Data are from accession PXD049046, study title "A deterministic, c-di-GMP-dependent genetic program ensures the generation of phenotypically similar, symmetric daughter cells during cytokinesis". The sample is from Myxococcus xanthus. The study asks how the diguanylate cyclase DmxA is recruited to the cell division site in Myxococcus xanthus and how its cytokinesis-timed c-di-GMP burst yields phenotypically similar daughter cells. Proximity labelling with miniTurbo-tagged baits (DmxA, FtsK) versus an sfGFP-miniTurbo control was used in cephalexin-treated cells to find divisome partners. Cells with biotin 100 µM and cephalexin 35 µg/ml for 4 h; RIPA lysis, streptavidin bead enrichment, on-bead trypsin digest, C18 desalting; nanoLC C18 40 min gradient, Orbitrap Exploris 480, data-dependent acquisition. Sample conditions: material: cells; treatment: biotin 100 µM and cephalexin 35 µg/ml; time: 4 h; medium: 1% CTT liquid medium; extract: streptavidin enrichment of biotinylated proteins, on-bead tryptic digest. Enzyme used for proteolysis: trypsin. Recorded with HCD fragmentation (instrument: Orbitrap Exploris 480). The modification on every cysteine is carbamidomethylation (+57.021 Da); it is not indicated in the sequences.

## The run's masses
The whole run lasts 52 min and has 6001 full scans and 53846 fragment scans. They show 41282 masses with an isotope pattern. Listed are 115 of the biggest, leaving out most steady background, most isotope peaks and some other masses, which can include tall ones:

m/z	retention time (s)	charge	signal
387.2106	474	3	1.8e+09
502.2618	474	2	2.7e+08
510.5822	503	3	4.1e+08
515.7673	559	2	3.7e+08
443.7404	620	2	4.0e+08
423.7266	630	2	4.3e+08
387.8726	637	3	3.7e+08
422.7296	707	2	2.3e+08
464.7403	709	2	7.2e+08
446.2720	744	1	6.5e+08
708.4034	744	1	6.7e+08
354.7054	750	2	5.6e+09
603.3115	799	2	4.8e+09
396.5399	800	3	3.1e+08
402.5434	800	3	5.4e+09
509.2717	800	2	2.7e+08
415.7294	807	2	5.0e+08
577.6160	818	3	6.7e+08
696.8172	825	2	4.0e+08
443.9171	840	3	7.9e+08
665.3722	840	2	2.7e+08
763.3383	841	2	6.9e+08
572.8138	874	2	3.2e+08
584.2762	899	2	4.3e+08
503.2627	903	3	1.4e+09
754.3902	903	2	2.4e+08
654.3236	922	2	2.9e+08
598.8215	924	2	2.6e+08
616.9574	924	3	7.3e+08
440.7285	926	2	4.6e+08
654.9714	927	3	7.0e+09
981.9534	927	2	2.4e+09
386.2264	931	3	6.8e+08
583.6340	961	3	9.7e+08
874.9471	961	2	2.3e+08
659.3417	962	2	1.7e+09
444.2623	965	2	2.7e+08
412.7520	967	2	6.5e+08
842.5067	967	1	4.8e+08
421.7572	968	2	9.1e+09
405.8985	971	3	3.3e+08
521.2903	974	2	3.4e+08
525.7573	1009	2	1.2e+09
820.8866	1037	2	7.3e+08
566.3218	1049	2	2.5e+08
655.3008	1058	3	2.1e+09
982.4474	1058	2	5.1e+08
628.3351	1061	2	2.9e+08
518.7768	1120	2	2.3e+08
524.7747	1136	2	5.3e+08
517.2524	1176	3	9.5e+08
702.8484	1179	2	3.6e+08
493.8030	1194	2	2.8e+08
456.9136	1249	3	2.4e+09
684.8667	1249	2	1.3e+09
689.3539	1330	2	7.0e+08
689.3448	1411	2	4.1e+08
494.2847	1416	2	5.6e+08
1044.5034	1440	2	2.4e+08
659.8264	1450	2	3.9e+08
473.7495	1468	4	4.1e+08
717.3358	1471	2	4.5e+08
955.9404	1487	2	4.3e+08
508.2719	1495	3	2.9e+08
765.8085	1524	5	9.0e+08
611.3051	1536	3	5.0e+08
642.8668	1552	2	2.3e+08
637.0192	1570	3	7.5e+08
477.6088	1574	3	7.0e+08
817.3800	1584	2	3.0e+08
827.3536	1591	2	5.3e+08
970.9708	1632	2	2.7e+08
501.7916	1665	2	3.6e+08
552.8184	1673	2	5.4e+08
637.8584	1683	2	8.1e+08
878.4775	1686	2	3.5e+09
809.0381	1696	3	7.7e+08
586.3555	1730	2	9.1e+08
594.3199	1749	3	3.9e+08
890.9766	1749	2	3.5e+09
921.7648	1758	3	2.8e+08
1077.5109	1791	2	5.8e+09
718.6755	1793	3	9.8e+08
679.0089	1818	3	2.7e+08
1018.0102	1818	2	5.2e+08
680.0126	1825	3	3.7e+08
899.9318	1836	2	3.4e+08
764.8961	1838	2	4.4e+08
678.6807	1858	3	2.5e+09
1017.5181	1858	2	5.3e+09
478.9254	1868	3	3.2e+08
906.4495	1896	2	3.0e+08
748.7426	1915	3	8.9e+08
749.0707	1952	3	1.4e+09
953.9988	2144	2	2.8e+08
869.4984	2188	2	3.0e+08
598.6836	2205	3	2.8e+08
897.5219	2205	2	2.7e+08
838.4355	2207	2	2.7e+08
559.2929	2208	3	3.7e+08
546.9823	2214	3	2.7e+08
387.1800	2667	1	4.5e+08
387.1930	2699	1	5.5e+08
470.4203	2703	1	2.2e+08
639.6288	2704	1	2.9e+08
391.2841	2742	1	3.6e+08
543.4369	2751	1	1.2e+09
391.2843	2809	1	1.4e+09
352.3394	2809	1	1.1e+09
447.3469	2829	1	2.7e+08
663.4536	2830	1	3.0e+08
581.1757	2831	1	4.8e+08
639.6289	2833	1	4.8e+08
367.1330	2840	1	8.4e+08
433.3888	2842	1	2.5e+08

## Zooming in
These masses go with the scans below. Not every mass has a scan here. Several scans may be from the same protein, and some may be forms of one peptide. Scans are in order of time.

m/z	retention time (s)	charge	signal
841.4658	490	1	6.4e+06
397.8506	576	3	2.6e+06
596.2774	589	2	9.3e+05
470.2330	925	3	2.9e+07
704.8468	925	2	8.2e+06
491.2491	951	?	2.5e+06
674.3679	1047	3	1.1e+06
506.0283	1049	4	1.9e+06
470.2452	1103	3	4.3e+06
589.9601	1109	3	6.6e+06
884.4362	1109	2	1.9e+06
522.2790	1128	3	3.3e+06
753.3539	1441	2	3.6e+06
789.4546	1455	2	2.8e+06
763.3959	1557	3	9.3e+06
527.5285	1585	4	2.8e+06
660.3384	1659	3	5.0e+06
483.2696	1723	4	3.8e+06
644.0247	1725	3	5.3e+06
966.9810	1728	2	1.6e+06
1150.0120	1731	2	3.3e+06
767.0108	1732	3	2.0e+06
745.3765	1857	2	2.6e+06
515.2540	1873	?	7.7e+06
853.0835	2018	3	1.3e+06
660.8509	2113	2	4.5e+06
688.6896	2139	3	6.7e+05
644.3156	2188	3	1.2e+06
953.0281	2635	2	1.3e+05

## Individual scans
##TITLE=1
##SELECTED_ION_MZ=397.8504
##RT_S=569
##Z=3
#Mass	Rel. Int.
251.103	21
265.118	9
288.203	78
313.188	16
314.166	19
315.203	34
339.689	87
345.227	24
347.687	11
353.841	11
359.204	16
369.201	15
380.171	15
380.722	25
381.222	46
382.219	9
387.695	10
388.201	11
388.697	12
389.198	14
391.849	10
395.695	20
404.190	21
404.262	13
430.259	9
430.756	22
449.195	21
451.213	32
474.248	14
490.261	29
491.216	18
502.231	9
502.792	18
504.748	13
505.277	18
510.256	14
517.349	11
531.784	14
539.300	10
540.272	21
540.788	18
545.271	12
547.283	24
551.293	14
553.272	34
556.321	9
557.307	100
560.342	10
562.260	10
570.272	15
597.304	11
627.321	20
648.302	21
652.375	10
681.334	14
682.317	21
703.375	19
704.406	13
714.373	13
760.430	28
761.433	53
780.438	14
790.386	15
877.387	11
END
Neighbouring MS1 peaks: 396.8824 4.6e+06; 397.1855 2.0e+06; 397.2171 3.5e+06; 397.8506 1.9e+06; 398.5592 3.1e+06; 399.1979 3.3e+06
Peak identities: {"y2": 288.203, "y5(2+)": 314.166, "prec-H2O(3+)": 391.849, "y6(2+)": 395.695, "y7-NH3(2+)": 451.213, "y4": 490.261, "y8(2+)": 510.256, "y5": 627.321, "y6": 790.386}
Possible peptides:
#1 DGTQYHSDLR	secure
Protein: Glutamine synthetase (glnA, Q1DDV0)

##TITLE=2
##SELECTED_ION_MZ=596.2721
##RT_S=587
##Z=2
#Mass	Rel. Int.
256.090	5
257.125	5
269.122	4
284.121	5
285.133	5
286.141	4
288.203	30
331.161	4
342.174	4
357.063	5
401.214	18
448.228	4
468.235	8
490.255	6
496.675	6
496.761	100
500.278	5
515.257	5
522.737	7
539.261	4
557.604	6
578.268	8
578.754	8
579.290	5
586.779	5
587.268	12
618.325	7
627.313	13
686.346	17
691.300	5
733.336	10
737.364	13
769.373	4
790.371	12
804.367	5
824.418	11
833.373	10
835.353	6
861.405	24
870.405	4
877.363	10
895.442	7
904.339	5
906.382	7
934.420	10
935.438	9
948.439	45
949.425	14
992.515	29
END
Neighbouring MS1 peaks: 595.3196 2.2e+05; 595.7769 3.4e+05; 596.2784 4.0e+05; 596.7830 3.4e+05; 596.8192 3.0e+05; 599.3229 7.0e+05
Same neutral mass as scan 1, at another charge and at about the same time. Recurring here: scan 1's y2, y4, y5 and y6.
Peak identities: {"b3-H2O": 256.090, "y2": 288.203, "y4": 490.255, "prec-H2O(2+)": 587.268, "y5": 627.313, "y6": 790.371, "b8": 904.339}
Possible peptides:
#1 DGTQYHSDLR	probable
Protein: Glutamine synthetase (glnA, Q1DDV0)

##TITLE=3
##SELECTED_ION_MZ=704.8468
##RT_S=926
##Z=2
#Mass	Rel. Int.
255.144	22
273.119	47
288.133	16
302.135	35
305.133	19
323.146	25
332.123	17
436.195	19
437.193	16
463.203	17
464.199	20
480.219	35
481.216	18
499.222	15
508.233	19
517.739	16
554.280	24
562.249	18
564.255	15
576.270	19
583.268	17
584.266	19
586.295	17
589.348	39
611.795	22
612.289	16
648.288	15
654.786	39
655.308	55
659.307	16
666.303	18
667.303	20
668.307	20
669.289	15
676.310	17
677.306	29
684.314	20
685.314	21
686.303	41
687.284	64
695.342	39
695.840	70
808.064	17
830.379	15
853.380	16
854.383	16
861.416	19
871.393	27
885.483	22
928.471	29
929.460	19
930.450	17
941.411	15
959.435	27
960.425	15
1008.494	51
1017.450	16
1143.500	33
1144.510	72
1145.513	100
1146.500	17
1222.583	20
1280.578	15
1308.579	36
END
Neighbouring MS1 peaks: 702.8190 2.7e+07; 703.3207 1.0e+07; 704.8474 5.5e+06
Peak identities: {"b3": 302.135, "y10(2+)": 554.280, "y6": 576.270, "y11(2+)": 611.795, "y12(2+)": 655.308, "b6-H2O": 659.307, "b6": 677.306, "prec-H2O(2+)": 695.840, "y8": 861.416, "b8": 930.450, "y9": 1008.494, "y11": 1222.583}
Possible peptides:
#1 VSDVFERPGMSGK	secure
Protein: Dehydratase (BHS09_23085, A0A4Y6AQQ4)

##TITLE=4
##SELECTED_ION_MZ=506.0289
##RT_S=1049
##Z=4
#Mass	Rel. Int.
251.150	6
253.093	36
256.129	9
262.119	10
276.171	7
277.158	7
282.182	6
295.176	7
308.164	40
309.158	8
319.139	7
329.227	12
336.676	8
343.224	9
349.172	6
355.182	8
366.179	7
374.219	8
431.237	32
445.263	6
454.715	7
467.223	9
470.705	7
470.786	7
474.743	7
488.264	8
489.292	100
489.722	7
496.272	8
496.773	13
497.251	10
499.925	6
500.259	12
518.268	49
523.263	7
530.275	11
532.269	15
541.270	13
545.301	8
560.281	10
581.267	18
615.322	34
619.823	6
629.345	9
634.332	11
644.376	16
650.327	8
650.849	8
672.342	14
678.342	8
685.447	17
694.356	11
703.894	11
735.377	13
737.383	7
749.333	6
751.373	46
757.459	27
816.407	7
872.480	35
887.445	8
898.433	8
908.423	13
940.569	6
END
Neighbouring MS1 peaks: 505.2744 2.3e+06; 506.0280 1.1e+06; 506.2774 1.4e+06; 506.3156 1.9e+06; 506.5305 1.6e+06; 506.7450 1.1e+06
Peak identities: {"int. PGT": 256.129, "b2": 276.171, "int. PAI": 282.182, "y7(2+)": 308.164, "int. PPGG": 309.158, "y8(2+)": 336.676, "b6(2+)": 343.224, "y4": 374.219, "y5": 431.237, "int. PPGGTG": 467.223, "b9(2+)": 470.786, "y6-H2O": 500.259, "y6": 518.268, "y13-H2O(2+)": 532.269, "y13(2+)": 541.270, "y7": 615.322, "y8": 672.342, "b6": 685.447, "b15(2+)": 703.894, "b9": 940.569}
Possible peptides:
#1 FKKPAIPGTPPGGTGPSGGAAR	probable
Protein: DNA 3'-5' helicase (MXAN_1992, Q1DAU6)
Apparently also in the isolation window: HDLVEQLR, charge 2, m/z 505.28; its peaks: b2 253.093, b3 366.179, y5 644.376, y6 757.459, y7 872.480

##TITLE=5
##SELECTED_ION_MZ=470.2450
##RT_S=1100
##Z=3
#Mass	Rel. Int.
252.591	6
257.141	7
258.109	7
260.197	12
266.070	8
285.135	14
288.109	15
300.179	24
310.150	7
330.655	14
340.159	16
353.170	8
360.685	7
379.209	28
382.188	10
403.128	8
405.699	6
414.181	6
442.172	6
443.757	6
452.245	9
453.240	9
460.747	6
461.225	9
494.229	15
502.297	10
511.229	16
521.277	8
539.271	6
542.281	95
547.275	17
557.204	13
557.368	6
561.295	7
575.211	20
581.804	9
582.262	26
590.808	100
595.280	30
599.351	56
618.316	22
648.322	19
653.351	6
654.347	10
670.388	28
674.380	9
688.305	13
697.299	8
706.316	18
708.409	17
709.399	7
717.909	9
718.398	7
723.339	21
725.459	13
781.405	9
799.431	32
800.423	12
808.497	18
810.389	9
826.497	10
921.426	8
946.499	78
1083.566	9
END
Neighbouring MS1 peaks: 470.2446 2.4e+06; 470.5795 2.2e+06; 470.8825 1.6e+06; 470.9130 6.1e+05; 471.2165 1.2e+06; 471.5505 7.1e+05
Peak identities: {"int. HF-CO": 257.141, "y2": 260.197, "int. HF": 285.135, "y5(2+)": 300.179, "int. PNQ": 340.159, "int. PHF": 382.188, "y4": 502.297, "int. PHFE": 511.229, "y9(2+)": 542.281, "y10-H2O(2+)": 581.804, "y10(2+)": 590.808, "y5": 599.351, "y11(2+)": 648.322, "y6": 670.388, "y7": 799.431, "y8": 946.499, "y9": 1083.566}
Possible peptides:
#1 LDPHFEAPNQIK	secure
Protein: Glutamine synthetase (glnA, Q1DDV0)

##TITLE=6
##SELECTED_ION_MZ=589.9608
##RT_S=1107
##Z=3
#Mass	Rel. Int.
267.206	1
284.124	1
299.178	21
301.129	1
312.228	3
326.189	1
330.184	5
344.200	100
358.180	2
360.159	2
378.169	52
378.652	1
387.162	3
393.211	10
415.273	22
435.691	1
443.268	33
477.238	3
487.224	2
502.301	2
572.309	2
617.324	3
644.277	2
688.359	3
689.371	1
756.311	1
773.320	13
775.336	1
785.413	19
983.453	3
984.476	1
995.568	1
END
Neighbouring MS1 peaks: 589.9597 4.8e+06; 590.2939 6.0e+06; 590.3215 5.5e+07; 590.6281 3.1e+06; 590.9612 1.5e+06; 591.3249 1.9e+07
Peak identities: {"b2": 301.129, "b6-NH3(2+)": 378.652, "b6(2+)": 387.162, "y7(2+)": 393.211, "b7(2+)": 435.691, "y4": 502.301, "y5": 617.324, "b5": 644.277, "y6": 688.359, "b6": 773.320, "y7": 785.413, "b8": 983.453}
Possible peptides:
#1 HYQTNEPIPADVVER	secure
Protein: Peptidase, M3 (Thimet oligopeptidase) family (MXAN_5836, Q1D050)

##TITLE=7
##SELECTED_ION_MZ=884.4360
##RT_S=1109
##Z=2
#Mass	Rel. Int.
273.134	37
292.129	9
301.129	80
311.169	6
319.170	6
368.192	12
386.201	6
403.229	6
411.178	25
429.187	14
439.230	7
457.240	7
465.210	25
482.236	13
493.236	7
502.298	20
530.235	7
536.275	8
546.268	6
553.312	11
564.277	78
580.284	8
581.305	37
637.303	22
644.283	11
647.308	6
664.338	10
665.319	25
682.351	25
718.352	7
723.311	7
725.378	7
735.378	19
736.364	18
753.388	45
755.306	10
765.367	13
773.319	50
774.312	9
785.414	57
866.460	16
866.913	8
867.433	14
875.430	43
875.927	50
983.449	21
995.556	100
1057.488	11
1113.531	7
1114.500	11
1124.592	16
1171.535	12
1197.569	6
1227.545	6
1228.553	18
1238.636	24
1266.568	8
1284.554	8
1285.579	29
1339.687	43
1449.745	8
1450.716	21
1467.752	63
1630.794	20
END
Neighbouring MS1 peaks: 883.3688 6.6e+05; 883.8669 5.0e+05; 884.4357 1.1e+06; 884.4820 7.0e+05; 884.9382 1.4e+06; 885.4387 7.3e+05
The same neutral mass as scan 6, in a different charge state and at about the same time. The peaks in common include that scan's b2, b5, b6, b8, y4 and y7.
Peak identities: {"a2": 273.134, "int. YQ": 292.129, "b2": 301.129, "y3-NH3": 386.201, "y3": 403.229, "b3-H2O": 411.178, "b3": 429.187, "y4": 502.298, "b4": 530.235, "b5": 644.283, "b6-H2O": 755.306, "b6": 773.319, "y7": 785.414, "prec-H2O(2+)": 875.430, "prec-NH3(2+)": 875.927, "b8": 983.449, "y9": 995.556, "y10": 1124.592, "y11": 1238.636, "b11": 1266.568, "y12": 1339.687, "y13-NH3": 1450.716, "y13": 1467.752, "y14": 1630.794}
Possible peptides:
#1 HYQTNEPIPADVVER	secure
Protein: Peptidase, M3 (Thimet oligopeptidase) family (MXAN_5836, Q1D050)
Apparently also in the isolation window: FSSCGGGGGSFGAGGGFGSR, charge 2, m/z 883.37; its peaks: y3 319.170, y6 580.284, y7 637.303, y9 765.367, y15 1227.545

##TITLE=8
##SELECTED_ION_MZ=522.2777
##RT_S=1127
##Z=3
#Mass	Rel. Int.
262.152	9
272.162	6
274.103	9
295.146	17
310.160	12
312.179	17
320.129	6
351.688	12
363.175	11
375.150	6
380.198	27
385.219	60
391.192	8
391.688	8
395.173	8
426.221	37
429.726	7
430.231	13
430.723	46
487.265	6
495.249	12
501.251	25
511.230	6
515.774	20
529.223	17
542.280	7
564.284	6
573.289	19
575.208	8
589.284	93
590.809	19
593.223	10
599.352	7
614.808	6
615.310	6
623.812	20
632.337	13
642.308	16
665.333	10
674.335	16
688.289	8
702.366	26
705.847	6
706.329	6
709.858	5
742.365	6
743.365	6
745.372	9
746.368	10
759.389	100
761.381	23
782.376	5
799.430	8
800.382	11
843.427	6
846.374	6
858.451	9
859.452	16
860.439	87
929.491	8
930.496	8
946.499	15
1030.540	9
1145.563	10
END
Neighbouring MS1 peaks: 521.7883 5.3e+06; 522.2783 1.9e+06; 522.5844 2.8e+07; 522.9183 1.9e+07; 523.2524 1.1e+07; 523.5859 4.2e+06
Relative to scan 5, this peptide measures about 156.10 Da heavier. The peaks in common include scan 5's y5, y7, y8, y9(2+) and y10(2+).
Peak identities: {"b3": 385.219, "int. PHFE": 511.230, "y9(2+)": 542.280, "b10(2+)": 589.284, "y10(2+)": 590.809, "y5": 599.352, "b12(2+)": 709.858, "y7": 799.430, "y8": 946.499}
Possible peptides:
#1 RLDPHFEAPNQIK	secure
Protein: Glutamine synthetase (glnA, Q1DDV0)
Apparently also in the isolation window: M[+15.9949]ATTDGLTGLYNHR, charge 3, m/z 522.58; its peaks: y2 312.179, b3 320.129, y3 426.221, b6 593.223, y5 702.366, y6 759.389, y7 860.439, y9 1030.540, y10 1145.563

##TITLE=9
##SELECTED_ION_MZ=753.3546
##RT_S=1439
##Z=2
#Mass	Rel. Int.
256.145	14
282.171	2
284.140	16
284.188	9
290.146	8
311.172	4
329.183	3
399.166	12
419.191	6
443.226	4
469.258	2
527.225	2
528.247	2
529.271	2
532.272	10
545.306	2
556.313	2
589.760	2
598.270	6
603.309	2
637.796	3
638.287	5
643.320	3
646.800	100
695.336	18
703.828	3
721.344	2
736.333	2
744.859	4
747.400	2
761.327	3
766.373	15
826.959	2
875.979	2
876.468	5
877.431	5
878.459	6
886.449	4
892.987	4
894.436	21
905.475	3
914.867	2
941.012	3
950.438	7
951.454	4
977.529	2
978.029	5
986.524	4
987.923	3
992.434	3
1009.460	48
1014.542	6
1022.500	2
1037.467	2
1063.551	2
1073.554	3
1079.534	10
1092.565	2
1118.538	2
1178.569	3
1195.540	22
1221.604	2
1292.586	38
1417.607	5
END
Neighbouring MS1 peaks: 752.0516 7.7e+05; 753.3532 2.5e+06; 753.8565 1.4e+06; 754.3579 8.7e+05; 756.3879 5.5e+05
Peak identities: {"int. PW-CO": 256.145, "int. PW": 284.140, "y2": 290.146, "b3": 311.172, "int. PWD": 399.166, "y3": 419.191, "int. PWDQ": 527.225, "y4": 532.272, "y9-NH3(2+)": 589.760, "y9(2+)": 598.270, "y10-H2O(2+)": 637.796, "y10-NH3(2+)": 638.287, "y10(2+)": 646.800, "y5": 695.336, "y11(2+)": 703.828, "int. PWDQAY": 761.327, "y6": 766.373, "y7": 894.436, "y8-NH3": 992.434, "y8": 1009.460, "y9": 1195.540, "y10": 1292.586}
Possible peptides:
#1 VNPWDQAYLEDR	secure
Protein: Peptidase, M3 (Thimet oligopeptidase) family (MXAN_5836, Q1D050)

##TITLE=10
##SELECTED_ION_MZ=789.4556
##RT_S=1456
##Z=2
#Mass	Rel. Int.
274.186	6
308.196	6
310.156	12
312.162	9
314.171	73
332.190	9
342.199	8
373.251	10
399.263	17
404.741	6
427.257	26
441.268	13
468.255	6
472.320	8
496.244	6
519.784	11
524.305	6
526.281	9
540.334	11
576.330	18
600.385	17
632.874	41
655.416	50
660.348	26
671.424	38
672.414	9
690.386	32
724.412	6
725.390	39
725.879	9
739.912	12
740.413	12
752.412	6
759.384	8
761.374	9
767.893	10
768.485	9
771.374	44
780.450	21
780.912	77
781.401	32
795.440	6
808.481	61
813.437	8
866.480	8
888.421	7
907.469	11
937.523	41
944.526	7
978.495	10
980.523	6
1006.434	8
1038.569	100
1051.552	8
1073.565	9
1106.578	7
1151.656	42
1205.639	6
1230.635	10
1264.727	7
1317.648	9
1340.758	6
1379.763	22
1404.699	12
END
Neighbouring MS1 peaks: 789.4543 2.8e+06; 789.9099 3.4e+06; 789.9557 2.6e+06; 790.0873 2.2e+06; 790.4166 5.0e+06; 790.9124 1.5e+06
Peak identities: {"y2": 274.186, "b3": 314.171, "int. DLL": 342.199, "y3": 373.251, "a4": 399.263, "y7(2+)": 404.741, "b4": 427.257, "int. VDLL": 441.268, "y4": 472.320, "y9(2+)": 519.784, "b5": 540.334, "y10(2+)": 576.330, "y5": 600.385, "y11(2+)": 632.874, "y6": 671.424, "y12(2+)": 690.386, "y13(2+)": 739.912, "y13(2+)+i": 740.413, "b7-H2O": 752.412, "prec-H2O(2+)": 780.450, "y7": 808.481, "y8": 937.523, "y9": 1038.569, "b10": 1106.578, "y10": 1151.656, "b11": 1205.639, "y11": 1264.727, "y12": 1379.763}
Possible peptides:
#1 VVDLLTEHAQVVVR	secure
Protein: Adenylosuccinate synthetase (purA, Q1D936)

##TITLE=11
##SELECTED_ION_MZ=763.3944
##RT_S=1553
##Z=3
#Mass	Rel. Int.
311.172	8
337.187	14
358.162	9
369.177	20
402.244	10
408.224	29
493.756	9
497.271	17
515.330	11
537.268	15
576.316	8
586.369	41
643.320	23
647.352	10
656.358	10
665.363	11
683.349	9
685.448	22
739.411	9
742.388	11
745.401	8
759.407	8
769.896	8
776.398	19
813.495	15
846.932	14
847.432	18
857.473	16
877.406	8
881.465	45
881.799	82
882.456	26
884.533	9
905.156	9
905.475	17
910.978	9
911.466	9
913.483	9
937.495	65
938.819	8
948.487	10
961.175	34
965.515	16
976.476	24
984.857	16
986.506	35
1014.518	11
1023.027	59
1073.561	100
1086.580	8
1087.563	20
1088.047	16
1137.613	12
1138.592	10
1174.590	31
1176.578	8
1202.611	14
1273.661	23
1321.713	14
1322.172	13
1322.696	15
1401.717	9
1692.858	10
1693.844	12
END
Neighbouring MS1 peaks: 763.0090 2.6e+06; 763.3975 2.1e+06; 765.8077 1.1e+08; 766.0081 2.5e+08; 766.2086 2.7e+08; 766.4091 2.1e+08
Peak identities: no ion series assigned
Possible peptides: not identified

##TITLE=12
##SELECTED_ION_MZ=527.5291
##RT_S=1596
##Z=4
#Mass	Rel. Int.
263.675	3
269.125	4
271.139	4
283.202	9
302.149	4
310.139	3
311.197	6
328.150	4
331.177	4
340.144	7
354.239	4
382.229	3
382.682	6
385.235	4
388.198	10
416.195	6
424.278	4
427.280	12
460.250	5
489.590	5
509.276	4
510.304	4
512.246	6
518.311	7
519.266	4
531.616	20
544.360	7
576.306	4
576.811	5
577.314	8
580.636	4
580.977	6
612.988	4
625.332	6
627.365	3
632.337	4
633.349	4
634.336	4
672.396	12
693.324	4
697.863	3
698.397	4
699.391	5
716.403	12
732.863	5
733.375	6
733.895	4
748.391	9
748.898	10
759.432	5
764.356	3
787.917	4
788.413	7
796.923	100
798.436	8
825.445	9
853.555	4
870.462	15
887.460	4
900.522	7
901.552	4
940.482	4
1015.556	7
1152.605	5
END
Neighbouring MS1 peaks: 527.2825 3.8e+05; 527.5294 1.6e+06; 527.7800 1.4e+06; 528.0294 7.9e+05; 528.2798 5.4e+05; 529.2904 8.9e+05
Peak identities: {"int. GGGP": 269.125, "b4": 271.139, "int. GPF": 302.149, "int. PTE-H2O": 310.139, "int. PTE": 328.150, "y14(3+)": 531.616, "y4": 544.360, "y10(2+)": 576.811, "y15(3+)": 580.636, "y16(3+)": 612.988, "y11(2+)": 633.349, "y12(2+)": 697.863, "y6-H2O": 698.397, "y6": 716.403, "y13(2+)": 748.391, "y13(2+)+i": 748.898, "y14-H2O(2+)": 787.917, "y14-NH3(2+)": 788.413, "y14(2+)": 796.923, "y15(2+)": 870.462, "y8": 900.522, "y9": 1015.556, "y10": 1152.605}
Possible peptides:
#1 VGGGPFPTELHDAIGDQLRK	secure
Protein: Adenylosuccinate synthetase (purA, Q1D936)

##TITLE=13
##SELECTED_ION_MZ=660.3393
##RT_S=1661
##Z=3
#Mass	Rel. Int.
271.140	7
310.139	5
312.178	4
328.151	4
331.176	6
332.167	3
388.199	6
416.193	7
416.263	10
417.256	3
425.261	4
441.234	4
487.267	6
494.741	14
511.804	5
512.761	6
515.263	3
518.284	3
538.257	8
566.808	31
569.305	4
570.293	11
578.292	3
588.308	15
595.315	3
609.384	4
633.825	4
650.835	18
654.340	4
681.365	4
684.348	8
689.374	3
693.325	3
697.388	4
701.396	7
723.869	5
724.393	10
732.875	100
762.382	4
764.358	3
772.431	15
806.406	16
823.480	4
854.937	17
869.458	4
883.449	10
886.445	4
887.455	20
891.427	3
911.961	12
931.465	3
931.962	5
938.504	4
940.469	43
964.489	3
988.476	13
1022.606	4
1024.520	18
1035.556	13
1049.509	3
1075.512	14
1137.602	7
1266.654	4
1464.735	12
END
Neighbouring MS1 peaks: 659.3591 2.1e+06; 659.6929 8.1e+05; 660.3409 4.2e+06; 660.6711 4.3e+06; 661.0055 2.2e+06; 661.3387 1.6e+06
Against scan 12, this peptide measures about 128.09 Da lighter. The peaks in common include scan 12's b4. Shifted by that mass: scan 12's y4 to 416.263 (y3 here), y6 to 588.308 (y5 here), y8 to 772.431 (y7 here), y9 to 887.455 (y8 here), y10 to 1024.520 (y9 here).
Peak identities: {"b4": 271.140, "int. PTE-H2O": 310.139, "int. PTE": 328.151, "y3": 416.263, "int. PTEL": 441.234, "a6": 487.267, "y9(2+)": 512.761, "b6": 515.263, "y10(2+)": 569.305, "y5-H2O": 570.293, "int. PTELH": 578.292, "y5": 588.308, "y11(2+)": 633.825, "prec-H2O(3+)": 654.340, "y12(2+)": 684.348, "int. PTELHD": 693.325, "y6": 701.396, "y13-H2O(2+)": 723.869, "y13(2+)": 732.875, "y7": 772.431, "y14(2+)": 806.406, "y15(2+)": 854.937, "y8-H2O": 869.458, "y16(2+)": 883.449, "y8": 887.455, "y17(2+)": 911.961, "y18-H2O(2+)": 931.465, "y18-NH3(2+)": 931.962, "y18(2+)": 940.469, "y9": 1024.520, "y10": 1137.602, "y11": 1266.654, "y13": 1464.735}
Possible peptides:
#1 VGGGPFPTELHDAIGDQLR	secure
Protein: Adenylosuccinate synthetase (purA, Q1D936)
Apparently also in the isolation window: MLSPEDMVELR, charge 2, m/z 660.32; its peaks: y6 762.382, y7 891.427, y8 988.476, y9 1075.512

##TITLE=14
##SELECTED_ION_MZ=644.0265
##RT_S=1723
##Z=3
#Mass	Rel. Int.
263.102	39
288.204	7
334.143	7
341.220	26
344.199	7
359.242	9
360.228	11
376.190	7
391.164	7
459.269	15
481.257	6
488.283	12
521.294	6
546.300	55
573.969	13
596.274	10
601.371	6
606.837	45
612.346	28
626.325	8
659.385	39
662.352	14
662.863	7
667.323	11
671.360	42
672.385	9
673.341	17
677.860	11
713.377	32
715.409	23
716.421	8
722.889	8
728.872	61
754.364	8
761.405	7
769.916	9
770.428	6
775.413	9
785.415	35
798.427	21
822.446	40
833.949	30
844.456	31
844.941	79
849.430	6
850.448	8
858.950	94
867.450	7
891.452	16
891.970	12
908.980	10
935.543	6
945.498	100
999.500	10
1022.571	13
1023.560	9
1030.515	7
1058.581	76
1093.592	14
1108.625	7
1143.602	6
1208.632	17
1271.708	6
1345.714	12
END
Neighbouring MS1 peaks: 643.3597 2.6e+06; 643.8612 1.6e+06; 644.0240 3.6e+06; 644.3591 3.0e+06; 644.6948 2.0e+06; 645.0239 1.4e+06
Peak identities: {"int. PFV": 344.199, "y4": 459.269, "int. PFVH": 481.257, "y5": 546.300, "y6": 659.385, "int. PFVHDA": 667.323, "y12(2+)": 673.341, "y13(2+)": 722.889, "y7": 822.446, "y15(2+)": 844.941, "y16(2+)": 908.980, "y8": 935.543, "y9": 1022.571, "y10": 1093.592, "b10": 1108.625, "y11": 1208.632}
Possible peptides:
#1 LKPFVHDASLYLSGQVR	probable
Protein: Adenylosuccinate synthetase (purA, Q1D936)
Apparently also in the isolation window: NLLTENIEALR, charge 2, m/z 643.36; its peaks: y2 288.204, b3 341.220, y3 359.242, y4 488.283, y5 601.371, y6 715.409, y7 844.456, y8 945.498, y9 1058.581

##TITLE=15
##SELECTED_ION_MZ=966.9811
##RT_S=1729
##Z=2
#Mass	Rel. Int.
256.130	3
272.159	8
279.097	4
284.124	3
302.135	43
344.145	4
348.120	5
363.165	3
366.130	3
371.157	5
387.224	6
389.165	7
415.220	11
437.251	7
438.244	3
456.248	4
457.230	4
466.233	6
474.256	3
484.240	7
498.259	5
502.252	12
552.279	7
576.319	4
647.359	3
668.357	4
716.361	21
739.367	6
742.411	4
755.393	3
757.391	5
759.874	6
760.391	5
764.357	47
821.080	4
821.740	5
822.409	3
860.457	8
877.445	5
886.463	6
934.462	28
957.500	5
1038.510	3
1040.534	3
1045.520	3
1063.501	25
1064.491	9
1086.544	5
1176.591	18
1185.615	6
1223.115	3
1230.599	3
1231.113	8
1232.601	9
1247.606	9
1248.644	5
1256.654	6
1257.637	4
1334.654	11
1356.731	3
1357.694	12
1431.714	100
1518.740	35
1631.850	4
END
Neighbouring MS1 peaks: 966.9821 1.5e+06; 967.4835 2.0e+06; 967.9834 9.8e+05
Peak identities: {"int. PSA": 256.130, "int. ALS": 272.159, "int. DY": 279.097, "b3-H2O": 284.124, "b3": 302.135, "a4": 387.224, "b4": 415.220, "y3": 437.251, "a5": 474.256, "b5-H2O": 484.240, "int. PSALE": 498.259, "b5": 502.252, "y4": 552.279, "y13(2+)": 716.361, "b8-H2O": 739.367, "y14(2+)": 759.874, "y6": 764.357, "y7": 877.445, "y8": 934.462, "b11-H2O": 1038.510, "y9": 1063.501, "y10": 1176.591, "y11-NH3": 1230.599, "b13-H2O": 1248.644, "y12": 1334.654, "y13": 1431.714, "y14": 1518.740, "y15": 1631.850}
Possible peptides:
#1 TEALSPSALEGLPDDYVR	secure
Protein: Peptidase, M3 (Thimet oligopeptidase) family (MXAN_5836, Q1D050)

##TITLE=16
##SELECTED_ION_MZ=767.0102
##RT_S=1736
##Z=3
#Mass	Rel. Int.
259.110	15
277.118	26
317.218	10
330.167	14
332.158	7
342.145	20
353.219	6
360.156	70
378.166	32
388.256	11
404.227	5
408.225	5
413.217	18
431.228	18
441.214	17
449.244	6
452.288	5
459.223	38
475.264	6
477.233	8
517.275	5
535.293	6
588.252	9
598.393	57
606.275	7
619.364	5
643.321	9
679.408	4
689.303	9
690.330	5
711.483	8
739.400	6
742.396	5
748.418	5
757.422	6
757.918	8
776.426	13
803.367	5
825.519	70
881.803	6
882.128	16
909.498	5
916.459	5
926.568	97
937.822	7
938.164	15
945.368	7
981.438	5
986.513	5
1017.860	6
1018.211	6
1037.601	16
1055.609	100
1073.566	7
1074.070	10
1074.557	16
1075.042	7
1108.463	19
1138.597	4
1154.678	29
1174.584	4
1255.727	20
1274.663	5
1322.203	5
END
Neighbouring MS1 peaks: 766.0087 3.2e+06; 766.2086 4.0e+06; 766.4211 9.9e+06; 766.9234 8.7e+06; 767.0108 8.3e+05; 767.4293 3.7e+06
Peak identities: {"b9": 981.438, "y8": 1108.463}
Possible peptides:
#1 FAEAIGDYNPIYYDEEYAR	uncertain
Protein: Dehydratase (BHS09_23085, A0A4Y6AQQ4), if the peptide is right
Apparently also in the isolation window: EFTVETGGLPLAAVK, charge 2, m/z 766.42; its peaks: b2 277.118, y3 317.218, b3 378.166, y4 388.256, b4 477.233, y6 598.393, b5 606.275, y9 825.519, y10 926.568, y11 1055.609, y12 1154.678, y13 1255.727

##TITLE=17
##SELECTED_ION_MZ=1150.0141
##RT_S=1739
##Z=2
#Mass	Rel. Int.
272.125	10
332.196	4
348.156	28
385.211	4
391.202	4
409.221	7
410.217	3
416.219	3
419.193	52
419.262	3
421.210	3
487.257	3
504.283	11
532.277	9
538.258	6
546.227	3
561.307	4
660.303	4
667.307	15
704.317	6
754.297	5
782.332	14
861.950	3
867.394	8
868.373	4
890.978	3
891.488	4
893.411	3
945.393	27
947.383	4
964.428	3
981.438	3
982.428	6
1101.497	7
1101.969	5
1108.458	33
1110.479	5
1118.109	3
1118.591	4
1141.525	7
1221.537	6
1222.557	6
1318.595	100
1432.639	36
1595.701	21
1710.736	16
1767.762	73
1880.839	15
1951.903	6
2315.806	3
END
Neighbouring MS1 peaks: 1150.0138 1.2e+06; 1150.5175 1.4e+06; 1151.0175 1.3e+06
Peak identities: {"int. AEA": 272.125, "b3": 348.156, "int. AEAI": 385.211, "y3": 409.221, "b4": 419.193, "a5": 504.283, "b5": 532.277, "y4": 538.258, "y5": 667.307, "b7": 704.317, "y6": 782.332, "b8": 867.394, "y7": 945.393, "b9": 981.438, "y8": 1108.458, "y9": 1221.537, "y10": 1318.595, "y11": 1432.639, "y12": 1595.701, "y13": 1710.736, "y14": 1767.762, "y15": 1880.839}
Possible peptides:
#1 FAEAIGDYNPIYYDEEYAR	secure
Protein: Dehydratase (BHS09_23085, A0A4Y6AQQ4)

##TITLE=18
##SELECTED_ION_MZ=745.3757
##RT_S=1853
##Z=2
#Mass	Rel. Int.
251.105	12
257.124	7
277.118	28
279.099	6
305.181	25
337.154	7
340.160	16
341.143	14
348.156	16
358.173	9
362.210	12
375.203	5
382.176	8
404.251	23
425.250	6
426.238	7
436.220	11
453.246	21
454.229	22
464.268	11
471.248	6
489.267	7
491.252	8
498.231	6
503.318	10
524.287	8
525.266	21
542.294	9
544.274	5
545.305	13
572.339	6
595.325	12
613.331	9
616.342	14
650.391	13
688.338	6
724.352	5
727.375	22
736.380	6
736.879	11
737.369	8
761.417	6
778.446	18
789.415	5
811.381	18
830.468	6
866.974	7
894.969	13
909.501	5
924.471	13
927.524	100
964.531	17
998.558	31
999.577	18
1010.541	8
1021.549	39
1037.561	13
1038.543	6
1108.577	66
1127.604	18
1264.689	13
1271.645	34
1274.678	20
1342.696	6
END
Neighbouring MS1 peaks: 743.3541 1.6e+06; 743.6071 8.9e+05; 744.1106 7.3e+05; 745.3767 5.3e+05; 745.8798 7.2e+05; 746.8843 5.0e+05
Peak identities: {"y3": 305.181, "int. QFV": 375.203, "b3": 382.176, "y4": 404.251, "y5": 503.318, "y6": 650.391, "prec-H2O(2+)": 736.380, "y7-NH3": 761.417, "y7": 778.446, "y8": 964.531, "y9": 1021.549, "y10": 1108.577, "y11": 1271.645, "y12": 1342.696}
Possible peptides:
#1 FAYSGWQFVVASK	secure
Protein: Prohead protease (BHS09_06410, A0AAE6KR26)

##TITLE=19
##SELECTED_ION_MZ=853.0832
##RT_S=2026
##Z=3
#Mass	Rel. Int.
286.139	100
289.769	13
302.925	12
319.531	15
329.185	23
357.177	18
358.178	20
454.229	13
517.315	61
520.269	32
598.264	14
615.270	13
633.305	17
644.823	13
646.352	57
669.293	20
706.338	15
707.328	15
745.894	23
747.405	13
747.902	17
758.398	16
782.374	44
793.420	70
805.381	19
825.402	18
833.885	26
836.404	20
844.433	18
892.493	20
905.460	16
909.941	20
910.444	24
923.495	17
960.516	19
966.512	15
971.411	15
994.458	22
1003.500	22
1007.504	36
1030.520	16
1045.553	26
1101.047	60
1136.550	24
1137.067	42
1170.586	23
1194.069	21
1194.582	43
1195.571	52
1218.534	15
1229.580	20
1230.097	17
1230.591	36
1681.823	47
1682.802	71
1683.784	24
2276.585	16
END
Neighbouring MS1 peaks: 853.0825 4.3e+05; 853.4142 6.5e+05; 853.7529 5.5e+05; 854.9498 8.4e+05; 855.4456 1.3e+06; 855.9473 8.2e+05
Peak identities: {"b3": 286.139, "a4": 329.185, "b4": 357.177, "b5": 454.229, "y5": 517.315, "int. PVWH": 520.269, "y6": 646.352, "y7": 793.420, "y8": 892.493, "y16(2+)": 909.941, "y16(2+)+i": 910.444, "y17-NH3(2+)": 994.458, "y9": 1007.504, "y19(2+)": 1101.047, "y20(2+)": 1136.550, "y10": 1170.586, "y21(2+)": 1194.069, "y22(2+)": 1229.580, "y15": 1681.823}
Possible peptides:
#1 VADAPVWHPDVEAYDVFEGATLR	secure
Protein: Peptidase, M3 (Thimet oligopeptidase) family (MXAN_5836, Q1D050)

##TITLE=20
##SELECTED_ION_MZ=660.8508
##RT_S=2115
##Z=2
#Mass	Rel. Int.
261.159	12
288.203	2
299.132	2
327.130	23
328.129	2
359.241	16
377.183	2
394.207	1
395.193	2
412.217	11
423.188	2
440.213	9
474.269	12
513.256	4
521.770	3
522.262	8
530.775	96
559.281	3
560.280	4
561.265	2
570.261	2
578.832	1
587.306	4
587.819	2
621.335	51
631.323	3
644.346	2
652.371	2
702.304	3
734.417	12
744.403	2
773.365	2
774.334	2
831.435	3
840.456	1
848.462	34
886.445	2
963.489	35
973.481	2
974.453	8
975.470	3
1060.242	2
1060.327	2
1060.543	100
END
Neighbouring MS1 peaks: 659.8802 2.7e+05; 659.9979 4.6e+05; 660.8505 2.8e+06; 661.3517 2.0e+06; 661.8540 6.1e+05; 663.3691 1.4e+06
Peak identities: {"b2": 261.159, "y2": 288.203, "int. PDN": 327.130, "y3": 359.241, "int. LPDN": 440.213, "y4": 474.269, "y9-H2O(2+)": 521.770, "y9-NH3(2+)": 522.262, "y9(2+)": 530.775, "b5-NH3": 570.261, "y5": 621.335, "int. PDNIFD": 702.304, "y6": 734.417, "y7-NH3": 831.435, "y7": 848.462, "y8": 963.489, "y9": 1060.543}
Possible peptides:
#1 FLPDNIFDAIR	secure
Protein: Glutamine synthetase (glnA, Q1DDV0)

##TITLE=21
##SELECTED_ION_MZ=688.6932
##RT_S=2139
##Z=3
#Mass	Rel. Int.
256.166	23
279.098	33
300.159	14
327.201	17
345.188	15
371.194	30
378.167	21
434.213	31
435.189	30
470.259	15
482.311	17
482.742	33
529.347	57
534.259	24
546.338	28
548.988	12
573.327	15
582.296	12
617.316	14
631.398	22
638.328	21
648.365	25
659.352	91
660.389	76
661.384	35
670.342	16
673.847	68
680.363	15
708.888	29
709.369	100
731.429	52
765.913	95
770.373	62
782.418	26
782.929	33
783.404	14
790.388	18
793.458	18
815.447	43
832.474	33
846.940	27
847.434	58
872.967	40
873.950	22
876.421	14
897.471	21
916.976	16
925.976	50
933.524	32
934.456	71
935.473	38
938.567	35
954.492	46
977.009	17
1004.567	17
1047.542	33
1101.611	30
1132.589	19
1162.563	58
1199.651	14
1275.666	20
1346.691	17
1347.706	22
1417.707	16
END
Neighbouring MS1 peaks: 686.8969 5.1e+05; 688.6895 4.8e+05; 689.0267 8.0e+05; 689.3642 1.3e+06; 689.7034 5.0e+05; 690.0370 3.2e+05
Peak identities: {"int. LAA": 256.166, "int. AALD": 371.194, "int. VYD": 378.167, "b4": 435.189, "b5": 534.259, "y5": 546.338, "y12(2+)": 638.328, "y13(2+)": 673.847, "y14(2+)": 709.369, "y15(2+)": 765.913, "y16(2+)": 815.447, "y8": 847.434, "y17(2+)": 872.967, "y9": 934.456, "y18(2+)": 954.492, "y10": 1047.542, "y11": 1162.563, "b12-H2O": 1199.651, "y12": 1275.666, "y13": 1346.691, "y14": 1417.707}
Possible peptides:
#1 GVYDVLAALDLSGEDAATRK	secure
Protein: Peptidase, M3 (Thimet oligopeptidase) family (MXAN_5836, Q1D050)

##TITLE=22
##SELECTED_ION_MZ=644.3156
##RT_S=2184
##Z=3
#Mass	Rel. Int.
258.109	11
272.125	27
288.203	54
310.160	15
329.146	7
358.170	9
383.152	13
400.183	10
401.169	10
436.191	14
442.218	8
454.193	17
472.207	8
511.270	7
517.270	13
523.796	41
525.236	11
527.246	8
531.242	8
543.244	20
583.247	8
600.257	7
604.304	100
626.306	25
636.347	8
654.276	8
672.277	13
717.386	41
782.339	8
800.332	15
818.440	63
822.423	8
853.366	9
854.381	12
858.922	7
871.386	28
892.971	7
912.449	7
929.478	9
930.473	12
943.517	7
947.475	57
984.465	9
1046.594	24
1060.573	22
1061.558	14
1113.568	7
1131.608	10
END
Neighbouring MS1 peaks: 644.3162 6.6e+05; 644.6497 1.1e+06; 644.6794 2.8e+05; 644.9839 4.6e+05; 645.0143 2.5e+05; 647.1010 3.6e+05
Peak identities: {"int. EQ": 258.109, "b3": 272.125, "y2": 288.203, "int. AEQ": 329.146, "b4-H2O": 383.152, "int. AAEQ": 400.183, "b4": 401.169, "b5-H2O": 454.193, "b5": 472.207, "y4": 517.270, "b6-H2O": 525.236, "b6": 543.244, "y5": 604.304, "b7-H2O": 654.276, "b7": 672.277, "y6": 717.386, "b8-H2O": 782.339, "b8": 800.332, "y7": 818.440, "b9-H2O": 853.366, "b9": 871.386, "y8-H2O": 929.478, "y8": 947.475, "b10": 984.465, "y9": 1060.573, "y10-H2O": 1113.568, "y10": 1131.608}
Possible peptides:
#1 EAAEAAEQALETLSNDIR	secure
Protein: Peptidase, M3 (Thimet oligopeptidase) family (MXAN_5836, Q1D050)

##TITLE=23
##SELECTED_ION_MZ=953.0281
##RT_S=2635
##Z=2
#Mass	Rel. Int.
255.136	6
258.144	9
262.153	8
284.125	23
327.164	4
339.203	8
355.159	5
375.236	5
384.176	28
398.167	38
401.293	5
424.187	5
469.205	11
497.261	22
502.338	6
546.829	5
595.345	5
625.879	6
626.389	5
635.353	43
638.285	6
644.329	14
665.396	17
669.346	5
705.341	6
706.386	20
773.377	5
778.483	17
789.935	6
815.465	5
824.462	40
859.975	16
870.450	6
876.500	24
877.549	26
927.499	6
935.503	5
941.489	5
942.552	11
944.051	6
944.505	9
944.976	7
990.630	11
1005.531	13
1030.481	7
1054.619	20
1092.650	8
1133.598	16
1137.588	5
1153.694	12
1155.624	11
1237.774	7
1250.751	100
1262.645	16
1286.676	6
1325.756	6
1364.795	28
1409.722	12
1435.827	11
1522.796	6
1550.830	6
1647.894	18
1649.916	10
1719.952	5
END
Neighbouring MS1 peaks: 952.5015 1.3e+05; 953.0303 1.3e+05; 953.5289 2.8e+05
Peak identities: {"b3": 258.144, "int. APD": 284.125, "int. APDA": 355.159, "int. PDAN": 398.167, "y3": 401.293, "y4": 502.338, "y10(2+)": 625.879, "b7-NH3": 638.285, "y5": 665.396, "y6": 778.483, "y14-H2O(2+)": 815.465, "y14(2+)": 824.462, "y15(2+)": 859.975, "y7": 877.549, "prec-NH3(2+)": 944.505, "y8": 990.630, "y9": 1153.694, "y10": 1250.751, "y11": 1364.795, "y12": 1435.827, "y13": 1550.830, "y14": 1647.894}
Possible peptides:
#1 SVAPDANPYLVLYTLLR	secure
Protein: Glutamine synthetase (glnA, Q1DDV0)

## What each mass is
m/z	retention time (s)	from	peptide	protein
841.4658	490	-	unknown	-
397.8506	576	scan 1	DGTQYHSDLR	glnA
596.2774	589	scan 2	DGTQYHSDLR	glnA
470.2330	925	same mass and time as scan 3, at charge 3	VSDVFERPGMSGK	Dehydratase (A0A4Y6AQQ4)
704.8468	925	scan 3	VSDVFERPGMSGK	Dehydratase (A0A4Y6AQQ4)
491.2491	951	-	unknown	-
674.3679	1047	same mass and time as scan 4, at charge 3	FKKPAIPGTPPGGTGPSGGAAR	DNA 3'-5' helicase (Q1DAU6)
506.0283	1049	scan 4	FKKPAIPGTPPGGTGPSGGAAR	DNA 3'-5' helicase (Q1DAU6)
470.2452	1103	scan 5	LDPHFEAPNQIK	glnA
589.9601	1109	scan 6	HYQTNEPIPADVVER	Peptidase, M3 (Thimet oligopeptidase) family (Q1D050)
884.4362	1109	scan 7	HYQTNEPIPADVVER	Peptidase, M3 (Thimet oligopeptidase) family (Q1D050)
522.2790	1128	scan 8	RLDPHFEAPNQIK	glnA
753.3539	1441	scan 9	VNPWDQAYLEDR	Peptidase, M3 (Thimet oligopeptidase) family (Q1D050)
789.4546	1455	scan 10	VVDLLTEHAQVVVR	purA
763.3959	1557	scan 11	unknown	-
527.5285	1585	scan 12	VGGGPFPTELHDAIGDQLRK	purA
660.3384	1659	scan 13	VGGGPFPTELHDAIGDQLR	purA
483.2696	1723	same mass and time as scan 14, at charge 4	LKPFVHDASLYLSGQVR	purA
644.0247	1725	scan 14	LKPFVHDASLYLSGQVR	purA
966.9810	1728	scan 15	TEALSPSALEGLPDDYVR	Peptidase, M3 (Thimet oligopeptidase) family (Q1D050)
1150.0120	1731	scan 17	FAEAIGDYNPIYYDEEYAR	Dehydratase (A0A4Y6AQQ4)
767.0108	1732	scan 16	FAEAIGDYNPIYYDEEYAR (uncertain)	Dehydratase (A0A4Y6AQQ4), if the peptide is right
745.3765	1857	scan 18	FAYSGWQFVVASK	Prohead protease (A0AAE6KR26)
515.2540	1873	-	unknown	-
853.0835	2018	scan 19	VADAPVWHPDVEAYDVFEGATLR	Peptidase, M3 (Thimet oligopeptidase) family (Q1D050)
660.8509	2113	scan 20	FLPDNIFDAIR	glnA
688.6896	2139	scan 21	GVYDVLAALDLSGEDAATRK	Peptidase, M3 (Thimet oligopeptidase) family (Q1D050)
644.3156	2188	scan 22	EAAEAAEQALETLSNDIR	Peptidase, M3 (Thimet oligopeptidase) family (Q1D050)
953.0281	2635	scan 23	SVAPDANPYLVLYTLLR	glnA

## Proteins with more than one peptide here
- Scans 1, 2, 5, 8, 20 and 23: 5 peptides of Glutamine synthetase (glnA, Q1DDV0). These scans cover residues 132-141, 335-347, 373-389 and 410-420 of its 479 residues.
- Scans 3 and 17: 2 peptides of Dehydratase (BHS09_23085, A0A4Y6AQQ4). These scans cover residues 26-44 and 103-115 of its 149 residues. Scan 16 may belong here too.
- Scans 6, 7, 9, 15, 19, 21 and 22: 6 peptides of Peptidase, M3 (Thimet oligopeptidase) family (MXAN_5836, Q1D050). These scans cover residues 119-136, 140-159, 207-224, 346-357, 398-420 and 532-546 of its 687 residues.
- Scans 10, 12, 13 and 14: 4 peptides of Adenylosuccinate synthetase (purA, Q1D936). These scans cover residues 19-32, 203-219 and 279-298 of its 436 residues.